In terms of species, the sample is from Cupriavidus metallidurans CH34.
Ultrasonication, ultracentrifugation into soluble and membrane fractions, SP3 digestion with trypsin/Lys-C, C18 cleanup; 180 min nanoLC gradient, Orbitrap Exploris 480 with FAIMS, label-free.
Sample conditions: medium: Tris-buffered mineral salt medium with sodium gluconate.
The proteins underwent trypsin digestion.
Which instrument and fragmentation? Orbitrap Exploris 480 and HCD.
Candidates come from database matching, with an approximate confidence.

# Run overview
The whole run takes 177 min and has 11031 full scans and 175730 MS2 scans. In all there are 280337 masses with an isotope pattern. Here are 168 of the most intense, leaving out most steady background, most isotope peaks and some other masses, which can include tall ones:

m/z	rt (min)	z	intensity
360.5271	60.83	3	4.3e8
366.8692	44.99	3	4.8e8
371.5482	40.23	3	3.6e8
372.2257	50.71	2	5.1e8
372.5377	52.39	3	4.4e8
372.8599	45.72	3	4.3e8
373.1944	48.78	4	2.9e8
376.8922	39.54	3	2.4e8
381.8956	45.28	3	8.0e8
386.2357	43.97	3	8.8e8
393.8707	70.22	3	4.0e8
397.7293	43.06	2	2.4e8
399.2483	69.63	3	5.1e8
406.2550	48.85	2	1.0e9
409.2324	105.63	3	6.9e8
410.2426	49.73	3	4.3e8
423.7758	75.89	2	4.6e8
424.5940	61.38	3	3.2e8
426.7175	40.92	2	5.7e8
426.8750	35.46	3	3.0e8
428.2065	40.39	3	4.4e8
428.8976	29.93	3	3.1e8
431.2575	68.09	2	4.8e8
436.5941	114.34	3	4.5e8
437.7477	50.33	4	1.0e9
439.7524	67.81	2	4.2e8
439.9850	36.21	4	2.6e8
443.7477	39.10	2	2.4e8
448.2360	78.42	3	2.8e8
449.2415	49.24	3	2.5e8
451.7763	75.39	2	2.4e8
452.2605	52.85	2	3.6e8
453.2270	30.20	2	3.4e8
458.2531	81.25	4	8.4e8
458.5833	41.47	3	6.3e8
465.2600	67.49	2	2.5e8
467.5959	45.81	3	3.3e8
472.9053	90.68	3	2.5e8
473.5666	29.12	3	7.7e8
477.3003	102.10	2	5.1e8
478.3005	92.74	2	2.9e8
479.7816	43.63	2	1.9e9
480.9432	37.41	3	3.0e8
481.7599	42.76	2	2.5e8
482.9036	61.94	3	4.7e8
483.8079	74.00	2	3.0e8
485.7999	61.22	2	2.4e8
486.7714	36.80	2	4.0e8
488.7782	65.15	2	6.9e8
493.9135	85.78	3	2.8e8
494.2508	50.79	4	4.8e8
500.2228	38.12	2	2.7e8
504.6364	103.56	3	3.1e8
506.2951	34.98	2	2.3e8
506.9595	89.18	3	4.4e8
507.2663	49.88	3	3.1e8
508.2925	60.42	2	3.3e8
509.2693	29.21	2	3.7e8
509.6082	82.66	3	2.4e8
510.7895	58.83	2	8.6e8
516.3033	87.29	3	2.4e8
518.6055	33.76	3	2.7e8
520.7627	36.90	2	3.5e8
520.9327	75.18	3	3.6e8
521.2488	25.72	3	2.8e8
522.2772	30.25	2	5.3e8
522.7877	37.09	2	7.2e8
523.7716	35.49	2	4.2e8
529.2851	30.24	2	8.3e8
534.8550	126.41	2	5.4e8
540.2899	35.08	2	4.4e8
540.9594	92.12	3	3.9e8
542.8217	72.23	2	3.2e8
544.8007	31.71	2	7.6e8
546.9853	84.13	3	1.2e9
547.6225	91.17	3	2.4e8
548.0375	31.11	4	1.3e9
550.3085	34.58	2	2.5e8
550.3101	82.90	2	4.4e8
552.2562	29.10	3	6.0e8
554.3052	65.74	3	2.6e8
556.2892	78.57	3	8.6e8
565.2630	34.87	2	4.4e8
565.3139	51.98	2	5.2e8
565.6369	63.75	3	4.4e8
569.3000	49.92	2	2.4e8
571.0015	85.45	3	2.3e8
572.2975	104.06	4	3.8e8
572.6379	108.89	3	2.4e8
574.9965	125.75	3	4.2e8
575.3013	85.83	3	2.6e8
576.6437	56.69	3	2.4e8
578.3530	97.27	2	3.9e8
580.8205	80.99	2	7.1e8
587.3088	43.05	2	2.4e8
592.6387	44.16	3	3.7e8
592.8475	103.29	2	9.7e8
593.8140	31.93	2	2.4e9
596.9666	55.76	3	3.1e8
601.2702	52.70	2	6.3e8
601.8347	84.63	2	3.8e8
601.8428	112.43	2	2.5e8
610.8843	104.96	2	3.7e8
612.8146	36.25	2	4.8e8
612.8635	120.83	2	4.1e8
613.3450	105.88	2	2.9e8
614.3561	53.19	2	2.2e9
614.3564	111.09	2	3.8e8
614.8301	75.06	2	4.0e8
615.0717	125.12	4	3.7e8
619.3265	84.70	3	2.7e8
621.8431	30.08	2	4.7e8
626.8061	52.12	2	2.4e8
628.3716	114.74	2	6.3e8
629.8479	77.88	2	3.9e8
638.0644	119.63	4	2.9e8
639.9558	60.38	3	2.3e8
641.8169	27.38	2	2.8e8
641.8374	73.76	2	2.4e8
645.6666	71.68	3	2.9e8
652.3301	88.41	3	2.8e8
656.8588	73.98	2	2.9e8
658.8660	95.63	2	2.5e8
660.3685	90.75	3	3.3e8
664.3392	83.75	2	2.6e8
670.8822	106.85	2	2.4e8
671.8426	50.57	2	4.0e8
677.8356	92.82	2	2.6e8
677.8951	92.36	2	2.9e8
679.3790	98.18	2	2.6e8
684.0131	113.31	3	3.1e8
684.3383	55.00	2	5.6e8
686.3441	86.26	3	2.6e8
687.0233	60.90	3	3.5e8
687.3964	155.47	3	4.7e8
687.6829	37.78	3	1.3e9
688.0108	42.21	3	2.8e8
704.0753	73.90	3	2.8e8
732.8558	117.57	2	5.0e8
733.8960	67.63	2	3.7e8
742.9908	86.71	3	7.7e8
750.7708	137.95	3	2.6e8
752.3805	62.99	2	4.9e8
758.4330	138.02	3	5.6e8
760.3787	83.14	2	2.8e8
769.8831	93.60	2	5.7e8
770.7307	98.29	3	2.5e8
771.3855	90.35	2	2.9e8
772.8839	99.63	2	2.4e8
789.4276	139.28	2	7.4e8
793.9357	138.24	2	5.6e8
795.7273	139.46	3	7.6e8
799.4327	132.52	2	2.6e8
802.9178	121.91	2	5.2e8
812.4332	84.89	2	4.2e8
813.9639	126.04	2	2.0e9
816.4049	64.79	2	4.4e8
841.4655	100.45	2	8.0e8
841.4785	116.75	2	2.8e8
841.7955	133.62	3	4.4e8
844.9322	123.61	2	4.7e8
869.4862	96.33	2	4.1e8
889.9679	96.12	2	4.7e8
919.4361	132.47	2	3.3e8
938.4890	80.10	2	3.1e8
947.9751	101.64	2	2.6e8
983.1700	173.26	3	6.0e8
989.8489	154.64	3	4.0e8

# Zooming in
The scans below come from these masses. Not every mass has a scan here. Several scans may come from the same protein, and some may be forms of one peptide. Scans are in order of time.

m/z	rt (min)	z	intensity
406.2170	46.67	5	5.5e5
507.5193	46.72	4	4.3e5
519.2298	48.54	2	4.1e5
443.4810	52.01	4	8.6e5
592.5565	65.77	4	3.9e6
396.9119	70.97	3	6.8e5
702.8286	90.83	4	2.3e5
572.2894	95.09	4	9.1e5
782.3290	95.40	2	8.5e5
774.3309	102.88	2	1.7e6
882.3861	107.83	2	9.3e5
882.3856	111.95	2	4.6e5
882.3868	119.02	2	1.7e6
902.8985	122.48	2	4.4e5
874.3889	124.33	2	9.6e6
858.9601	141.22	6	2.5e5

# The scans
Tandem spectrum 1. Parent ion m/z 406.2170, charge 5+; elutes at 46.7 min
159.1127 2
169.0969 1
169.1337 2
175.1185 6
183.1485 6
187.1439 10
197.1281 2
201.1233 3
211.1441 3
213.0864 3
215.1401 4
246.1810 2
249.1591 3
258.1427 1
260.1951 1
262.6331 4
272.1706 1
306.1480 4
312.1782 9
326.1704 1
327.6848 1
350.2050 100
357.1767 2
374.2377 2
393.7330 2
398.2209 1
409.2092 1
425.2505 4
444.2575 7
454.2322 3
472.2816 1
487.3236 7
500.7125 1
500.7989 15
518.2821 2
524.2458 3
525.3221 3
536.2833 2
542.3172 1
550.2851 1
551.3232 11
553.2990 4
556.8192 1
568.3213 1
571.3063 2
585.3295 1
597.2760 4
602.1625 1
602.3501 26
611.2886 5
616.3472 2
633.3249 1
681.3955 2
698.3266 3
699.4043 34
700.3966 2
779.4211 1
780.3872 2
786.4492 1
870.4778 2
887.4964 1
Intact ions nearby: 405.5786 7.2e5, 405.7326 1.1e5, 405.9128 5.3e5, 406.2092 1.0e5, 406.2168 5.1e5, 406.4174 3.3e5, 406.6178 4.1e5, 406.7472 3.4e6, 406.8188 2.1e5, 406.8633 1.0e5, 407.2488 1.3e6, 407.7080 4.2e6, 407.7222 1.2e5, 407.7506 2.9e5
Candidates, best first:
1. GAKPAVFLHGGPGGGISPDHR [0.90]
Source protein: Proline iminopeptidase (Rmet_4027, Q1LG31)
Peak identities:
  312.1782 y2
  175.1185 y1
  611.2886 y5
  425.2505 b5
  306.1480 y5²⁺
  262.6331 y4²⁺
  169.0969 b4-NH3²⁺
  327.6848 b7-NH3²⁺

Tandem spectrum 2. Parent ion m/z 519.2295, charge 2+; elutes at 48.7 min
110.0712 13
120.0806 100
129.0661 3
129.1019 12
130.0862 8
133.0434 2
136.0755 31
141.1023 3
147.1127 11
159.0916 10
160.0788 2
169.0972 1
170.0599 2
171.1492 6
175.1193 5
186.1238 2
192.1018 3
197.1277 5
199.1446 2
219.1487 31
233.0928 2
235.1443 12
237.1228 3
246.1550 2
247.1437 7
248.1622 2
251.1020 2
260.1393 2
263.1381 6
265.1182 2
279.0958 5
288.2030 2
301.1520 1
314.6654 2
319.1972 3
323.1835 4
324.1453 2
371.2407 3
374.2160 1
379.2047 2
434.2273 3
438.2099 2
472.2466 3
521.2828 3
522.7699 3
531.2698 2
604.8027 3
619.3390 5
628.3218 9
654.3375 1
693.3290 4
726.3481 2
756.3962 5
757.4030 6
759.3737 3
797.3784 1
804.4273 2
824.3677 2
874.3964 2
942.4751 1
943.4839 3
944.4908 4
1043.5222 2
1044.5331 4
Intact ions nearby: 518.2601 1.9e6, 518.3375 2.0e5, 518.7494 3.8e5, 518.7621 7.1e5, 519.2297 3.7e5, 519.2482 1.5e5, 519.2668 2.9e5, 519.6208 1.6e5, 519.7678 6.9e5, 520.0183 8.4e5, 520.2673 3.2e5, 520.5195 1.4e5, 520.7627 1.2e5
Candidates, best first:
1. YDMPC[Carbamidomethyl]PVR [0.99]
Source protein: Proline iminopeptidase (Rmet_4027, Q1LG31)
Peak identities:
  136.0755 immonium Y
  628.3218 y5
  175.1193 y1
  279.0958 b2
  371.2407 y3
  759.3737 y6
  133.0434 immonium C(cam)
  314.6654 y5²⁺
  251.1020 a2
  531.2698 y4
  874.3964 y7

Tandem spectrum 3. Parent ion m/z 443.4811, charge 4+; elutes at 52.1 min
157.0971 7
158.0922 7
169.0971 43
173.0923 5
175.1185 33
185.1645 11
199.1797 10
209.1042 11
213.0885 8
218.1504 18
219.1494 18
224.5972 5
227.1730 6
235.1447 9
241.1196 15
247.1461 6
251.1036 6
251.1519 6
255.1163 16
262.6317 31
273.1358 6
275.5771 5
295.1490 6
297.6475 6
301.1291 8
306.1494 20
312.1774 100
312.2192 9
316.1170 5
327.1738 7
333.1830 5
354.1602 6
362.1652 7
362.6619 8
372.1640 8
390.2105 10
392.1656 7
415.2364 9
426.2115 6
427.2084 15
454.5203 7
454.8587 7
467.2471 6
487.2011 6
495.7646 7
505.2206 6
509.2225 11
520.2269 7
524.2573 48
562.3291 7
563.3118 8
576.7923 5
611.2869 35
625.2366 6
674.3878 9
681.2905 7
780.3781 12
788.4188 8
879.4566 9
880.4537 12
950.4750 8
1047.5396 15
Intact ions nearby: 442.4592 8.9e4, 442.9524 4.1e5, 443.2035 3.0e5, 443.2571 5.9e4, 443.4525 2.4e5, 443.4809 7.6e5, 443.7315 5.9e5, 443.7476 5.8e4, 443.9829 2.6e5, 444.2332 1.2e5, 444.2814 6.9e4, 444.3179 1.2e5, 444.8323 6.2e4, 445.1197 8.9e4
Against scan 1, this peptide measures about 256.15 Da lighter. Recurring here: that scan's y1, y2, y4²⁺, y5 and y5²⁺. Shifted by that mass: that scan's b5 to 169.0971 (b2 here).
Candidates, best first:
1. PAVFLHGGPGGGISPDHR [0.99]
Source protein: Proline iminopeptidase (Rmet_4027, Q1LG31)
Peak identities:
  312.1774 y2
  524.2573 y4
  169.0971 b2
  611.2869 y5
  175.1185 y1
  262.6317 y4²⁺
  306.1494 y5²⁺
  219.1494 int VF-CO
  1047.5396 b12
  427.2084 y3
  390.2105 b8²⁺
  415.2364 b4
  213.0885 int PD
  495.7646 b11²⁺
  158.0922 y1-NH3
  251.1519 int LH
  467.2471 b10²⁺
  247.1461 int VF
  295.1490 y2-NH3

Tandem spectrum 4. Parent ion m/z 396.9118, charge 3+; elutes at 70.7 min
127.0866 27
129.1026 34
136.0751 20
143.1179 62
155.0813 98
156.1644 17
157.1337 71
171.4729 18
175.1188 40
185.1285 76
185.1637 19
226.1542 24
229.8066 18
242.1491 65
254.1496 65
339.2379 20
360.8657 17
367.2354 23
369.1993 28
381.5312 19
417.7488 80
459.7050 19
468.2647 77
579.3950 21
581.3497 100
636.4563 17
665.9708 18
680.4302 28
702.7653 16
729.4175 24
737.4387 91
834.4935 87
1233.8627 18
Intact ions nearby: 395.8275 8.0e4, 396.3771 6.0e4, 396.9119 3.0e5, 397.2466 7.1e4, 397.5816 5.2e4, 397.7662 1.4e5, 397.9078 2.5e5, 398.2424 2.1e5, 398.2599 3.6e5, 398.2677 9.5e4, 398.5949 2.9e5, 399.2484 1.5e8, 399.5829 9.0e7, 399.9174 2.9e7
Candidates, best first:
1. LAGIPGVIVHGR [0.99]
Source protein: Proline iminopeptidase (Rmet_4027, Q1LG31)
Peak identities:
  581.3497 y5
  155.0813 int PG
  737.4387 y7
  834.4935 y8
  417.7488 y8²⁺
  468.2647 y4
  185.1285 b2
  157.1337 a2
  242.1491 b3
  254.1496 int PGV
  175.1188 y1
  369.1993 y3
  127.0866 int PG-CO
  367.2354 int IPGV

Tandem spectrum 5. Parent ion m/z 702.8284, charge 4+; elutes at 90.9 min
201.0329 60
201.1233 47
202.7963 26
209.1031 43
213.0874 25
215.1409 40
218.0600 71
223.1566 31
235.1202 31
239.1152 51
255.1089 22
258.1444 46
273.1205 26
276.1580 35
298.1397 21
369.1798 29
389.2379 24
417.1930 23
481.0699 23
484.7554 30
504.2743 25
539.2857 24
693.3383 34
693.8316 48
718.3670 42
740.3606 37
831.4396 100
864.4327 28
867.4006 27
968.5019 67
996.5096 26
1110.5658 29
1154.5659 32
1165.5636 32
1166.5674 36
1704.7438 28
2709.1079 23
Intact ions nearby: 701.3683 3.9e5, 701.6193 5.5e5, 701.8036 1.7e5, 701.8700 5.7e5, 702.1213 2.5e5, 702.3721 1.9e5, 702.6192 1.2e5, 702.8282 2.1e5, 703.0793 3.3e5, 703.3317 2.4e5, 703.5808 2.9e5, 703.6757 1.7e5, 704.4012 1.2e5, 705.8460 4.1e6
Candidates, best first:
1. GC[Carbamidomethyl]GQSTPHAELEANTTWHLVDDIEK [0.90]
Source protein: Proline iminopeptidase (Rmet_4027, Q1LG31)
Peak identities:
  831.4396 y7
  218.0600 b2
  968.5019 y8
  258.1444 y2-H2O
  718.3670 y6
  276.1580 y2
  1154.5659 y9
  484.7554 y8²⁺
  864.4327 y23³⁺
  273.1205 int GQS
  504.2743 y4
  389.2379 y3
  255.1089 int GQS-H2O

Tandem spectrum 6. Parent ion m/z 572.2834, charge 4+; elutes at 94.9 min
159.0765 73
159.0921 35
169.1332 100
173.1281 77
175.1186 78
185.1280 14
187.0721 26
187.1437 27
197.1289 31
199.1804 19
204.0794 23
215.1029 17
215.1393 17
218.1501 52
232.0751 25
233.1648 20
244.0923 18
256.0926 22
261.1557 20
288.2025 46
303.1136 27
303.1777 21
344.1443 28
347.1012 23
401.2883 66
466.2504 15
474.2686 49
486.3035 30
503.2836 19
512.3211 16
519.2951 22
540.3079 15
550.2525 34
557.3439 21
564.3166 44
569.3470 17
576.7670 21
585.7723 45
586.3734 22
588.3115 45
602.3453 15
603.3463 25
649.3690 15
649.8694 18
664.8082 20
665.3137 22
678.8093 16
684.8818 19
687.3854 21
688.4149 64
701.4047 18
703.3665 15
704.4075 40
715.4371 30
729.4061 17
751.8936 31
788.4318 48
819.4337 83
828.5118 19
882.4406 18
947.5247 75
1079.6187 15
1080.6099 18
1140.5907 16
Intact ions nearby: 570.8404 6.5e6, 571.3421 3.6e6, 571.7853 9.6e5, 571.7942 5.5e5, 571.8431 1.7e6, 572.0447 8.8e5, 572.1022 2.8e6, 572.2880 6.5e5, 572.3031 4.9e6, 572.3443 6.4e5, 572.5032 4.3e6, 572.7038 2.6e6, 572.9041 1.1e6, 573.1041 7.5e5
Candidates, best first:
1. IENHYFTHGAWLDDGQLLR isolated at M+1 [0.90]
Source protein: Proline iminopeptidase (Rmet_4027, Q1LG31)
Peak identities:
  175.1186 y1
  401.2883 y3
  288.2025 y2
  585.7723 b10²⁺
  159.0921 immonium W
  550.2525 b9²⁺
  344.1443 int LDD
  586.3734 y5
  576.7670 b10-H2O²⁺
  701.4047 y6
  215.1393 a2
  569.3470 y5-NH3
  678.8093 b11²⁺
  512.3211 y4-NH3

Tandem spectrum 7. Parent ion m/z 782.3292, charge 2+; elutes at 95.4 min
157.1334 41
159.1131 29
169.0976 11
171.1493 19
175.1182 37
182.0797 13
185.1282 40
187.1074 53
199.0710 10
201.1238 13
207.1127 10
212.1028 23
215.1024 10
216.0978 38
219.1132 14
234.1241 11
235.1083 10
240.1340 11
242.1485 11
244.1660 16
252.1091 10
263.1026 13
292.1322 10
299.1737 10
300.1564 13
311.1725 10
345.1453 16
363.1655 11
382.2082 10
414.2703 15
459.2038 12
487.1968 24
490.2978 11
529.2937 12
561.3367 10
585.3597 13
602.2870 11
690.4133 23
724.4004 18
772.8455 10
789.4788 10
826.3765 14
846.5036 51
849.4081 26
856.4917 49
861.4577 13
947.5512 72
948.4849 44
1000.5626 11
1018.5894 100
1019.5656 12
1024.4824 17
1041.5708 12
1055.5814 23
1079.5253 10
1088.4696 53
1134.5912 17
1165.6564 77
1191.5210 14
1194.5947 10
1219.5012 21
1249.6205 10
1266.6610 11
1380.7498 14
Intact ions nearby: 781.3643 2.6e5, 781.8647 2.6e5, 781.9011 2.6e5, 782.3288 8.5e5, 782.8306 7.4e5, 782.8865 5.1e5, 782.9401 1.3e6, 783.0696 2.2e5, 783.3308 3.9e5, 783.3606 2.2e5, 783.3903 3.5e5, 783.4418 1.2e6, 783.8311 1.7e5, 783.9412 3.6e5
Candidates, best first:
1. M[Oxidation]TTHPIEFDMYY [0.70]
2. MTTH[Oxidation]PIEFDMYY [0.10]
Too few site-determining ions to place the modification firmly.
Source protein: Glutamine synthetase (glnA, Q1LLN5), if the peptide is right
Peak identities, assuming the first:
  1088.4696 b9
  487.1968 b4
  1219.5012 b10
  345.1453 y2
  826.3765 b7
  1191.5210 a10
  182.0797 y1
  459.2038 a4

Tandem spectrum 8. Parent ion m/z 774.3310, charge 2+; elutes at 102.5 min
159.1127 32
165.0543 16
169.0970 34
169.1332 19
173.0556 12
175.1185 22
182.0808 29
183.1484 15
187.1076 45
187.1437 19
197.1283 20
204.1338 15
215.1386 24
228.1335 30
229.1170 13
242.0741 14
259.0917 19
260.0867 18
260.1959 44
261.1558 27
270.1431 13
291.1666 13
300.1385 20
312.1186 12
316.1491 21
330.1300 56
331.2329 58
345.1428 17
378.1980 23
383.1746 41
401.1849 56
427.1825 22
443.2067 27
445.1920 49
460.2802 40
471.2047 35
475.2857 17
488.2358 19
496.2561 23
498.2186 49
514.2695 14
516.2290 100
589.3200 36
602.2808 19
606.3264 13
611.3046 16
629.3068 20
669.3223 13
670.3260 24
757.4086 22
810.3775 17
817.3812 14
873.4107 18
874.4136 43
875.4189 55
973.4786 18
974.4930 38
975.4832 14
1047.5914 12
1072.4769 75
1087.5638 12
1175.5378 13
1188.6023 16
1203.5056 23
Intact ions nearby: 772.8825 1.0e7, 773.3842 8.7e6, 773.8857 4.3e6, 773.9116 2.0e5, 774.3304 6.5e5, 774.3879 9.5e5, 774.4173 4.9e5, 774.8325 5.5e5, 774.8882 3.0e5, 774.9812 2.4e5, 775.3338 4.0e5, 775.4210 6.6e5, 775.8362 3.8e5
Candidates, best first:
1. MTTHPIEFDMYY [0.85]
Source protein: Glutamine synthetase (glnA, Q1LLN5)
Peak identities:
  1072.4769 b9
  471.2047 b4
  182.0808 y1
  443.2067 a4
  1203.5056 b10
  345.1428 y2
  810.3775 b7

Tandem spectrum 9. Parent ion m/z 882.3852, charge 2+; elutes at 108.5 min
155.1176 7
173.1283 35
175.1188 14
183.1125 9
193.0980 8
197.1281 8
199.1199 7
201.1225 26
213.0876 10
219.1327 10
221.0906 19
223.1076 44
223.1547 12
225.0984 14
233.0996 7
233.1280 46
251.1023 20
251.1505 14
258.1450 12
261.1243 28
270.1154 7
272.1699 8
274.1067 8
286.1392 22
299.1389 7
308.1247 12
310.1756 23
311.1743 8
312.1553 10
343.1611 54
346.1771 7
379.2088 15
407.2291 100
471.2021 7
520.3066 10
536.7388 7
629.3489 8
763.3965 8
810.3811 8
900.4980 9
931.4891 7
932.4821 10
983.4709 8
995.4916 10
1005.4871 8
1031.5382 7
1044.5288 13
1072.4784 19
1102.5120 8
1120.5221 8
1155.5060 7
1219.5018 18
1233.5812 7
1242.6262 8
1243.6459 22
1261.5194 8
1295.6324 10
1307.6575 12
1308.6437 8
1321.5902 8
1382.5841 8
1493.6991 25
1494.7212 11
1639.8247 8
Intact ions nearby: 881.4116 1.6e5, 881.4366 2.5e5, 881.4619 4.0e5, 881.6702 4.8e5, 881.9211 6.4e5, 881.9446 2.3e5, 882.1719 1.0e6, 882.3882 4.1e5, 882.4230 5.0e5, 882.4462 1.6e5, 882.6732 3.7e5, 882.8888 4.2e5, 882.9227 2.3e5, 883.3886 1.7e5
Relative to scan 8, the neutral mass is about 216.11 Da heavier. Shared peaks include that scan's b4, b7 and b9.
Candidates, best first:
1. MTTHPIEFDM[Oxidation]YYSL [0.90]
Source protein: Glutamine synthetase (glnA, Q1LLN5)
Peak identities:
  201.1225 y2-H2O
  1072.4784 b9
  1219.5018 b10
  219.1327 y2
  810.3811 b7
  1382.5841 b11
  1155.5060 b10-CH4SO
  233.0996 b2
  471.2021 b4
  536.7388 b9²⁺

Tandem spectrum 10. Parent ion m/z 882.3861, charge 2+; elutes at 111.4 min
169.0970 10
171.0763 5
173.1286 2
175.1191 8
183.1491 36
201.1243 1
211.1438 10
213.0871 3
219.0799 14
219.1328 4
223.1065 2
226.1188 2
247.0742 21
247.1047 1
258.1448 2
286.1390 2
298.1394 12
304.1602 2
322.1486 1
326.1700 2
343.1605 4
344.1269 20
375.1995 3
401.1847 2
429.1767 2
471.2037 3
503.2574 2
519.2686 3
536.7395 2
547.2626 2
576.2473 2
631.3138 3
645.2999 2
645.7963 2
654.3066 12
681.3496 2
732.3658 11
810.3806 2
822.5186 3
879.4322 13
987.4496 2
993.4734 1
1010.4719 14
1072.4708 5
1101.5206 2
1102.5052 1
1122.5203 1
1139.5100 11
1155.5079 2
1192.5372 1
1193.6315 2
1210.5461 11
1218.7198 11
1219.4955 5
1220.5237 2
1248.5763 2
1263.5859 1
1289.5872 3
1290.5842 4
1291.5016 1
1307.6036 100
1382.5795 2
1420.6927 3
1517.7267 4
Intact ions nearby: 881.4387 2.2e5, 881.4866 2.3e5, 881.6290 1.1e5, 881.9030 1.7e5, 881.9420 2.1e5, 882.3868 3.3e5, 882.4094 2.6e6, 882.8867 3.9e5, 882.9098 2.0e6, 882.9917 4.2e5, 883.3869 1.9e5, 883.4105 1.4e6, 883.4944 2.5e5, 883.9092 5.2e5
The same precursor as scan 9, but 3 min later. Recurring here: that scan's b4, b7, b9, b9²⁺, b10, b11 and y2.
Candidates, best first:
1. MTTHPIEFDM[Oxidation]YYSL [0.90]
Source protein: Glutamine synthetase (glnA, Q1LLN5)
Peak identities:
  1219.4955 b10
  1072.4708 b9
  219.1328 y2
  471.2037 b4
  810.3806 b7
  536.7395 b9²⁺
  1155.5079 b10-CH4SO
  681.3496 b6
  1382.5795 b11
  201.1243 y2-H2O

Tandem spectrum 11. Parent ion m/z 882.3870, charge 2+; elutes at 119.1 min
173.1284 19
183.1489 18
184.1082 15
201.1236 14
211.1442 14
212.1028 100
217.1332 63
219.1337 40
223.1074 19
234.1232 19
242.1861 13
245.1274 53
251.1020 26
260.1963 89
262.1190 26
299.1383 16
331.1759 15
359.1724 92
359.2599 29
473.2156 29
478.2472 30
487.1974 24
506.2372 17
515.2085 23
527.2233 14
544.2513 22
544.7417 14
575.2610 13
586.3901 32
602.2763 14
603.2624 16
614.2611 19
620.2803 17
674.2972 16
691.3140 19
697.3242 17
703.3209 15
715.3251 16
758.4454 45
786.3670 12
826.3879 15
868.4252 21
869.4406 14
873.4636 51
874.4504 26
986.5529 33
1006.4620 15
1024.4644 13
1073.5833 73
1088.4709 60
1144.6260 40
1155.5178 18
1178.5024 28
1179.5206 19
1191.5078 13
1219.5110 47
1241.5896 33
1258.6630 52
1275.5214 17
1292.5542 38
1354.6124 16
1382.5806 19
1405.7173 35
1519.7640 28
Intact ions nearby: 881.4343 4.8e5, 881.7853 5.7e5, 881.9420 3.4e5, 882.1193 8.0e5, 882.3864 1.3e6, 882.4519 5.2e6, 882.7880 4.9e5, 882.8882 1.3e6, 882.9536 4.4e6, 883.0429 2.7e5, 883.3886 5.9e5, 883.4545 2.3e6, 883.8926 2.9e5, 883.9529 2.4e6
The same precursor as scan 10, but 8 min later. A modification may sit on another residue here, which would move the fragments between the two sites. Shared peaks include scan 10's b10, b11 and y2.
Candidates, best first:
1. M[Oxidation]TTHPIEFDMYYSL [0.90]
Source protein: Glutamine synthetase (glnA, Q1LLN5)
Peak identities:
  1088.4709 b9
  1219.5110 b10
  219.1337 y2
  487.1974 b4
  1382.5806 b11
  1155.5178 b10-CH4SO
  697.3242 b6
  826.3879 b7
  201.1236 y2-H2O
  544.7417 b9²⁺

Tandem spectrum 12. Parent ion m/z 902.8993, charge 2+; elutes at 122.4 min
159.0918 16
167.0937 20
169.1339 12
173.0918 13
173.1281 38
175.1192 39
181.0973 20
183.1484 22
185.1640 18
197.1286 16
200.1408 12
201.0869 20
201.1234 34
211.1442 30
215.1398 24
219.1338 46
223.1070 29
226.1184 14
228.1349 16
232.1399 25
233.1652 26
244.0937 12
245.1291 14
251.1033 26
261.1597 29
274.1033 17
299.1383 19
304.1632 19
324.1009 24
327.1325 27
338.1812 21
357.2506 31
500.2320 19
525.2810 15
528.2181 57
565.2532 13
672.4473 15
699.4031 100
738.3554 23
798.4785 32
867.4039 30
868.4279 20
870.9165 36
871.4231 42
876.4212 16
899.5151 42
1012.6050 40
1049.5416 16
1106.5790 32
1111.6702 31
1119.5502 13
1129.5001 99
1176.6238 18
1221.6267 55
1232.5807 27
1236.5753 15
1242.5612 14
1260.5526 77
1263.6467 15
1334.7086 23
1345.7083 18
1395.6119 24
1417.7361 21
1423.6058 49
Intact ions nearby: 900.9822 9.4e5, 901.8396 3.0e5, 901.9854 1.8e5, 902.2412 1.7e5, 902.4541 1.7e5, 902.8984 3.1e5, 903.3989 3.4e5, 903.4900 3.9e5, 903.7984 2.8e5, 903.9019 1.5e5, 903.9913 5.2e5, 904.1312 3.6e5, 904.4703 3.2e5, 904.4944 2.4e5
Candidates, best first:
1. MTTH[Carbamidomethyl]PIEFDMYYSL [0.50]
2. [Carbamidomethyl]-MTTHPIEFDMYYSL [0.20]
Too few site-determining ions to place the modification firmly.
Source protein: Glutamine synthetase (glnA, Q1LLN5), if the peptide is right
Peak identities, assuming the first:
  1129.5001 b9
  1260.5526 b10
  528.2181 b4
  1423.6058 b11
  219.1338 y2
  201.1234 y2-H2O
  867.4039 b7
  1395.6119 a11
  738.3554 b6
  500.2320 a4
  565.2532 b9²⁺

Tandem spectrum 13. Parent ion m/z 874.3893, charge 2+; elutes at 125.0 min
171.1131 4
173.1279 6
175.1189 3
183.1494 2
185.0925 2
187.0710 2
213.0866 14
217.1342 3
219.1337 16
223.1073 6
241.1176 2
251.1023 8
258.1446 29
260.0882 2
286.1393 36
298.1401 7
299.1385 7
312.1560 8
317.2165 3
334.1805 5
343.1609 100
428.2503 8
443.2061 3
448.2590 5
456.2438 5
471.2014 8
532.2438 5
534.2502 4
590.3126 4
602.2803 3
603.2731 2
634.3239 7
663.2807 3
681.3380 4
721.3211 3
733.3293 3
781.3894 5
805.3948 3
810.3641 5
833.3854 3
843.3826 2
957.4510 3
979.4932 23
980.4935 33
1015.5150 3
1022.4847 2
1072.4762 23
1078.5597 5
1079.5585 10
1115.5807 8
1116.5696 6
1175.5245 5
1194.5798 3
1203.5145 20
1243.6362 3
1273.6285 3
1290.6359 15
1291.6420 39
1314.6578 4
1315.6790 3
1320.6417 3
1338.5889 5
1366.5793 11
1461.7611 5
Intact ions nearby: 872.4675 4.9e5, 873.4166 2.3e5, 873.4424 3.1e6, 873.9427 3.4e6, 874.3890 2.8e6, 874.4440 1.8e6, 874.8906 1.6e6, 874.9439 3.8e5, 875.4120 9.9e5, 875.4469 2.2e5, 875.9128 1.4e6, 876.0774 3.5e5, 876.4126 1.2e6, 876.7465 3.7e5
Against scan 9, the neutral mass is about 15.99 Da lighter. The peaks in common include scan 9's b4, b9 and y2. Moved by the same mass: scan 9's b10 to 1203.5145, b11 to 1366.5793.
Candidates, best first:
1. MTTHPIEFDMYYSL [0.90]
Source protein: Glutamine synthetase (glnA, Q1LLN5)
Peak identities:
  1072.4762 b9
  1203.5145 b10
  219.1337 y2
  1366.5793 b11
  471.2014 b4
  1338.5889 a11
  1175.5245 a10
  681.3380 b6
  443.2061 a4
  957.4510 b8

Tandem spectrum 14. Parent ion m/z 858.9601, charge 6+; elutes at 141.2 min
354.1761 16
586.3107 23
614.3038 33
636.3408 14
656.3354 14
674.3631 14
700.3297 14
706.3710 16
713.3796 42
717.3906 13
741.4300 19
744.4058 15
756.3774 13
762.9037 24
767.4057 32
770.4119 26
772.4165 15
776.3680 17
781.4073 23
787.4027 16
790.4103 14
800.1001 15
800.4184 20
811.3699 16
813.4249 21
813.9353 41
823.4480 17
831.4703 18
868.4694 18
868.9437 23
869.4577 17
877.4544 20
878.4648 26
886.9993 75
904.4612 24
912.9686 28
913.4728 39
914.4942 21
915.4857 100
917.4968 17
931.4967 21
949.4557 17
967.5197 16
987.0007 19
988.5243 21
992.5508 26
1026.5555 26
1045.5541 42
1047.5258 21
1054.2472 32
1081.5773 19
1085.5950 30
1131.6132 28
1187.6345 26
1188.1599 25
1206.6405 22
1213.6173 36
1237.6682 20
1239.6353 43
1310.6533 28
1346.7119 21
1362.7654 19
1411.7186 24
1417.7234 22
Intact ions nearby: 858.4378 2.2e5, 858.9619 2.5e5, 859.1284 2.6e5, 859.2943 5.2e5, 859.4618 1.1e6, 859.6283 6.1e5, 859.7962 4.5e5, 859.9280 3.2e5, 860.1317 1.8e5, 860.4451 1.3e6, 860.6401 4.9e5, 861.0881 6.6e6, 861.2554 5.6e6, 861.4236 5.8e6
Candidates, best first: not identified

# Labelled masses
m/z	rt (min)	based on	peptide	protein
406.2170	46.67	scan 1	GAKPAVFLHGGPGGGISPDHR	Proline iminopeptidase (Q1LG31)
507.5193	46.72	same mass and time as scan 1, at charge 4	GAKPAVFLHGGPGGGISPDHR	Proline iminopeptidase (Q1LG31)
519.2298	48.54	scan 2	YDMPC[Carbamidomethyl]PVR	Proline iminopeptidase (Q1LG31)
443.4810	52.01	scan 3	PAVFLHGGPGGGISPDHR	Proline iminopeptidase (Q1LG31)
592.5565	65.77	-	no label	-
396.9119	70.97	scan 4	LAGIPGVIVHGR	Proline iminopeptidase (Q1LG31)
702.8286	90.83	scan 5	GC[Carbamidomethyl]GQSTPHAELEANTTWHLVDDIEK	Proline iminopeptidase (Q1LG31)
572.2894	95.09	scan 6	IENHYFTHGAWLDDGQLLR isolated at M+1	Proline iminopeptidase (Q1LG31)
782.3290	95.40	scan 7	M[Oxidation]TTHPIEFDMYY (uncertain)	glnA, if the peptide is right
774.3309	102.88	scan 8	MTTHPIEFDMYY	glnA
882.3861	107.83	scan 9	MTTHPIEFDM[Oxidation]YYSL	glnA
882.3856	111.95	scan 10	MTTHPIEFDM[Oxidation]YYSL	glnA
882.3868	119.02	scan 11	M[Oxidation]TTHPIEFDMYYSL	glnA
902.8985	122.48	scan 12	MTTH[Carbamidomethyl]PIEFDMYYSL (only a guess)	glnA, if the peptide is right
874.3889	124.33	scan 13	MTTHPIEFDMYYSL	glnA
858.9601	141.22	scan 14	no label	-

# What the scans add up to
- Scans 1, 2, 3, 4, 5 and 6: 6 peptides of Proline iminopeptidase (Rmet_4027, Q1LG31). These scans cover residues 36-56, 73-97, 232-250 and 255-274 of its 318 residues.
- Scans 8, 9, 10, 11 and 13: 2 peptides of Glutamine synthetase (glnA, Q1LLN5). These scans cover residues 458-471 of its 471 residues. Scans 7 and 12 may belong here too.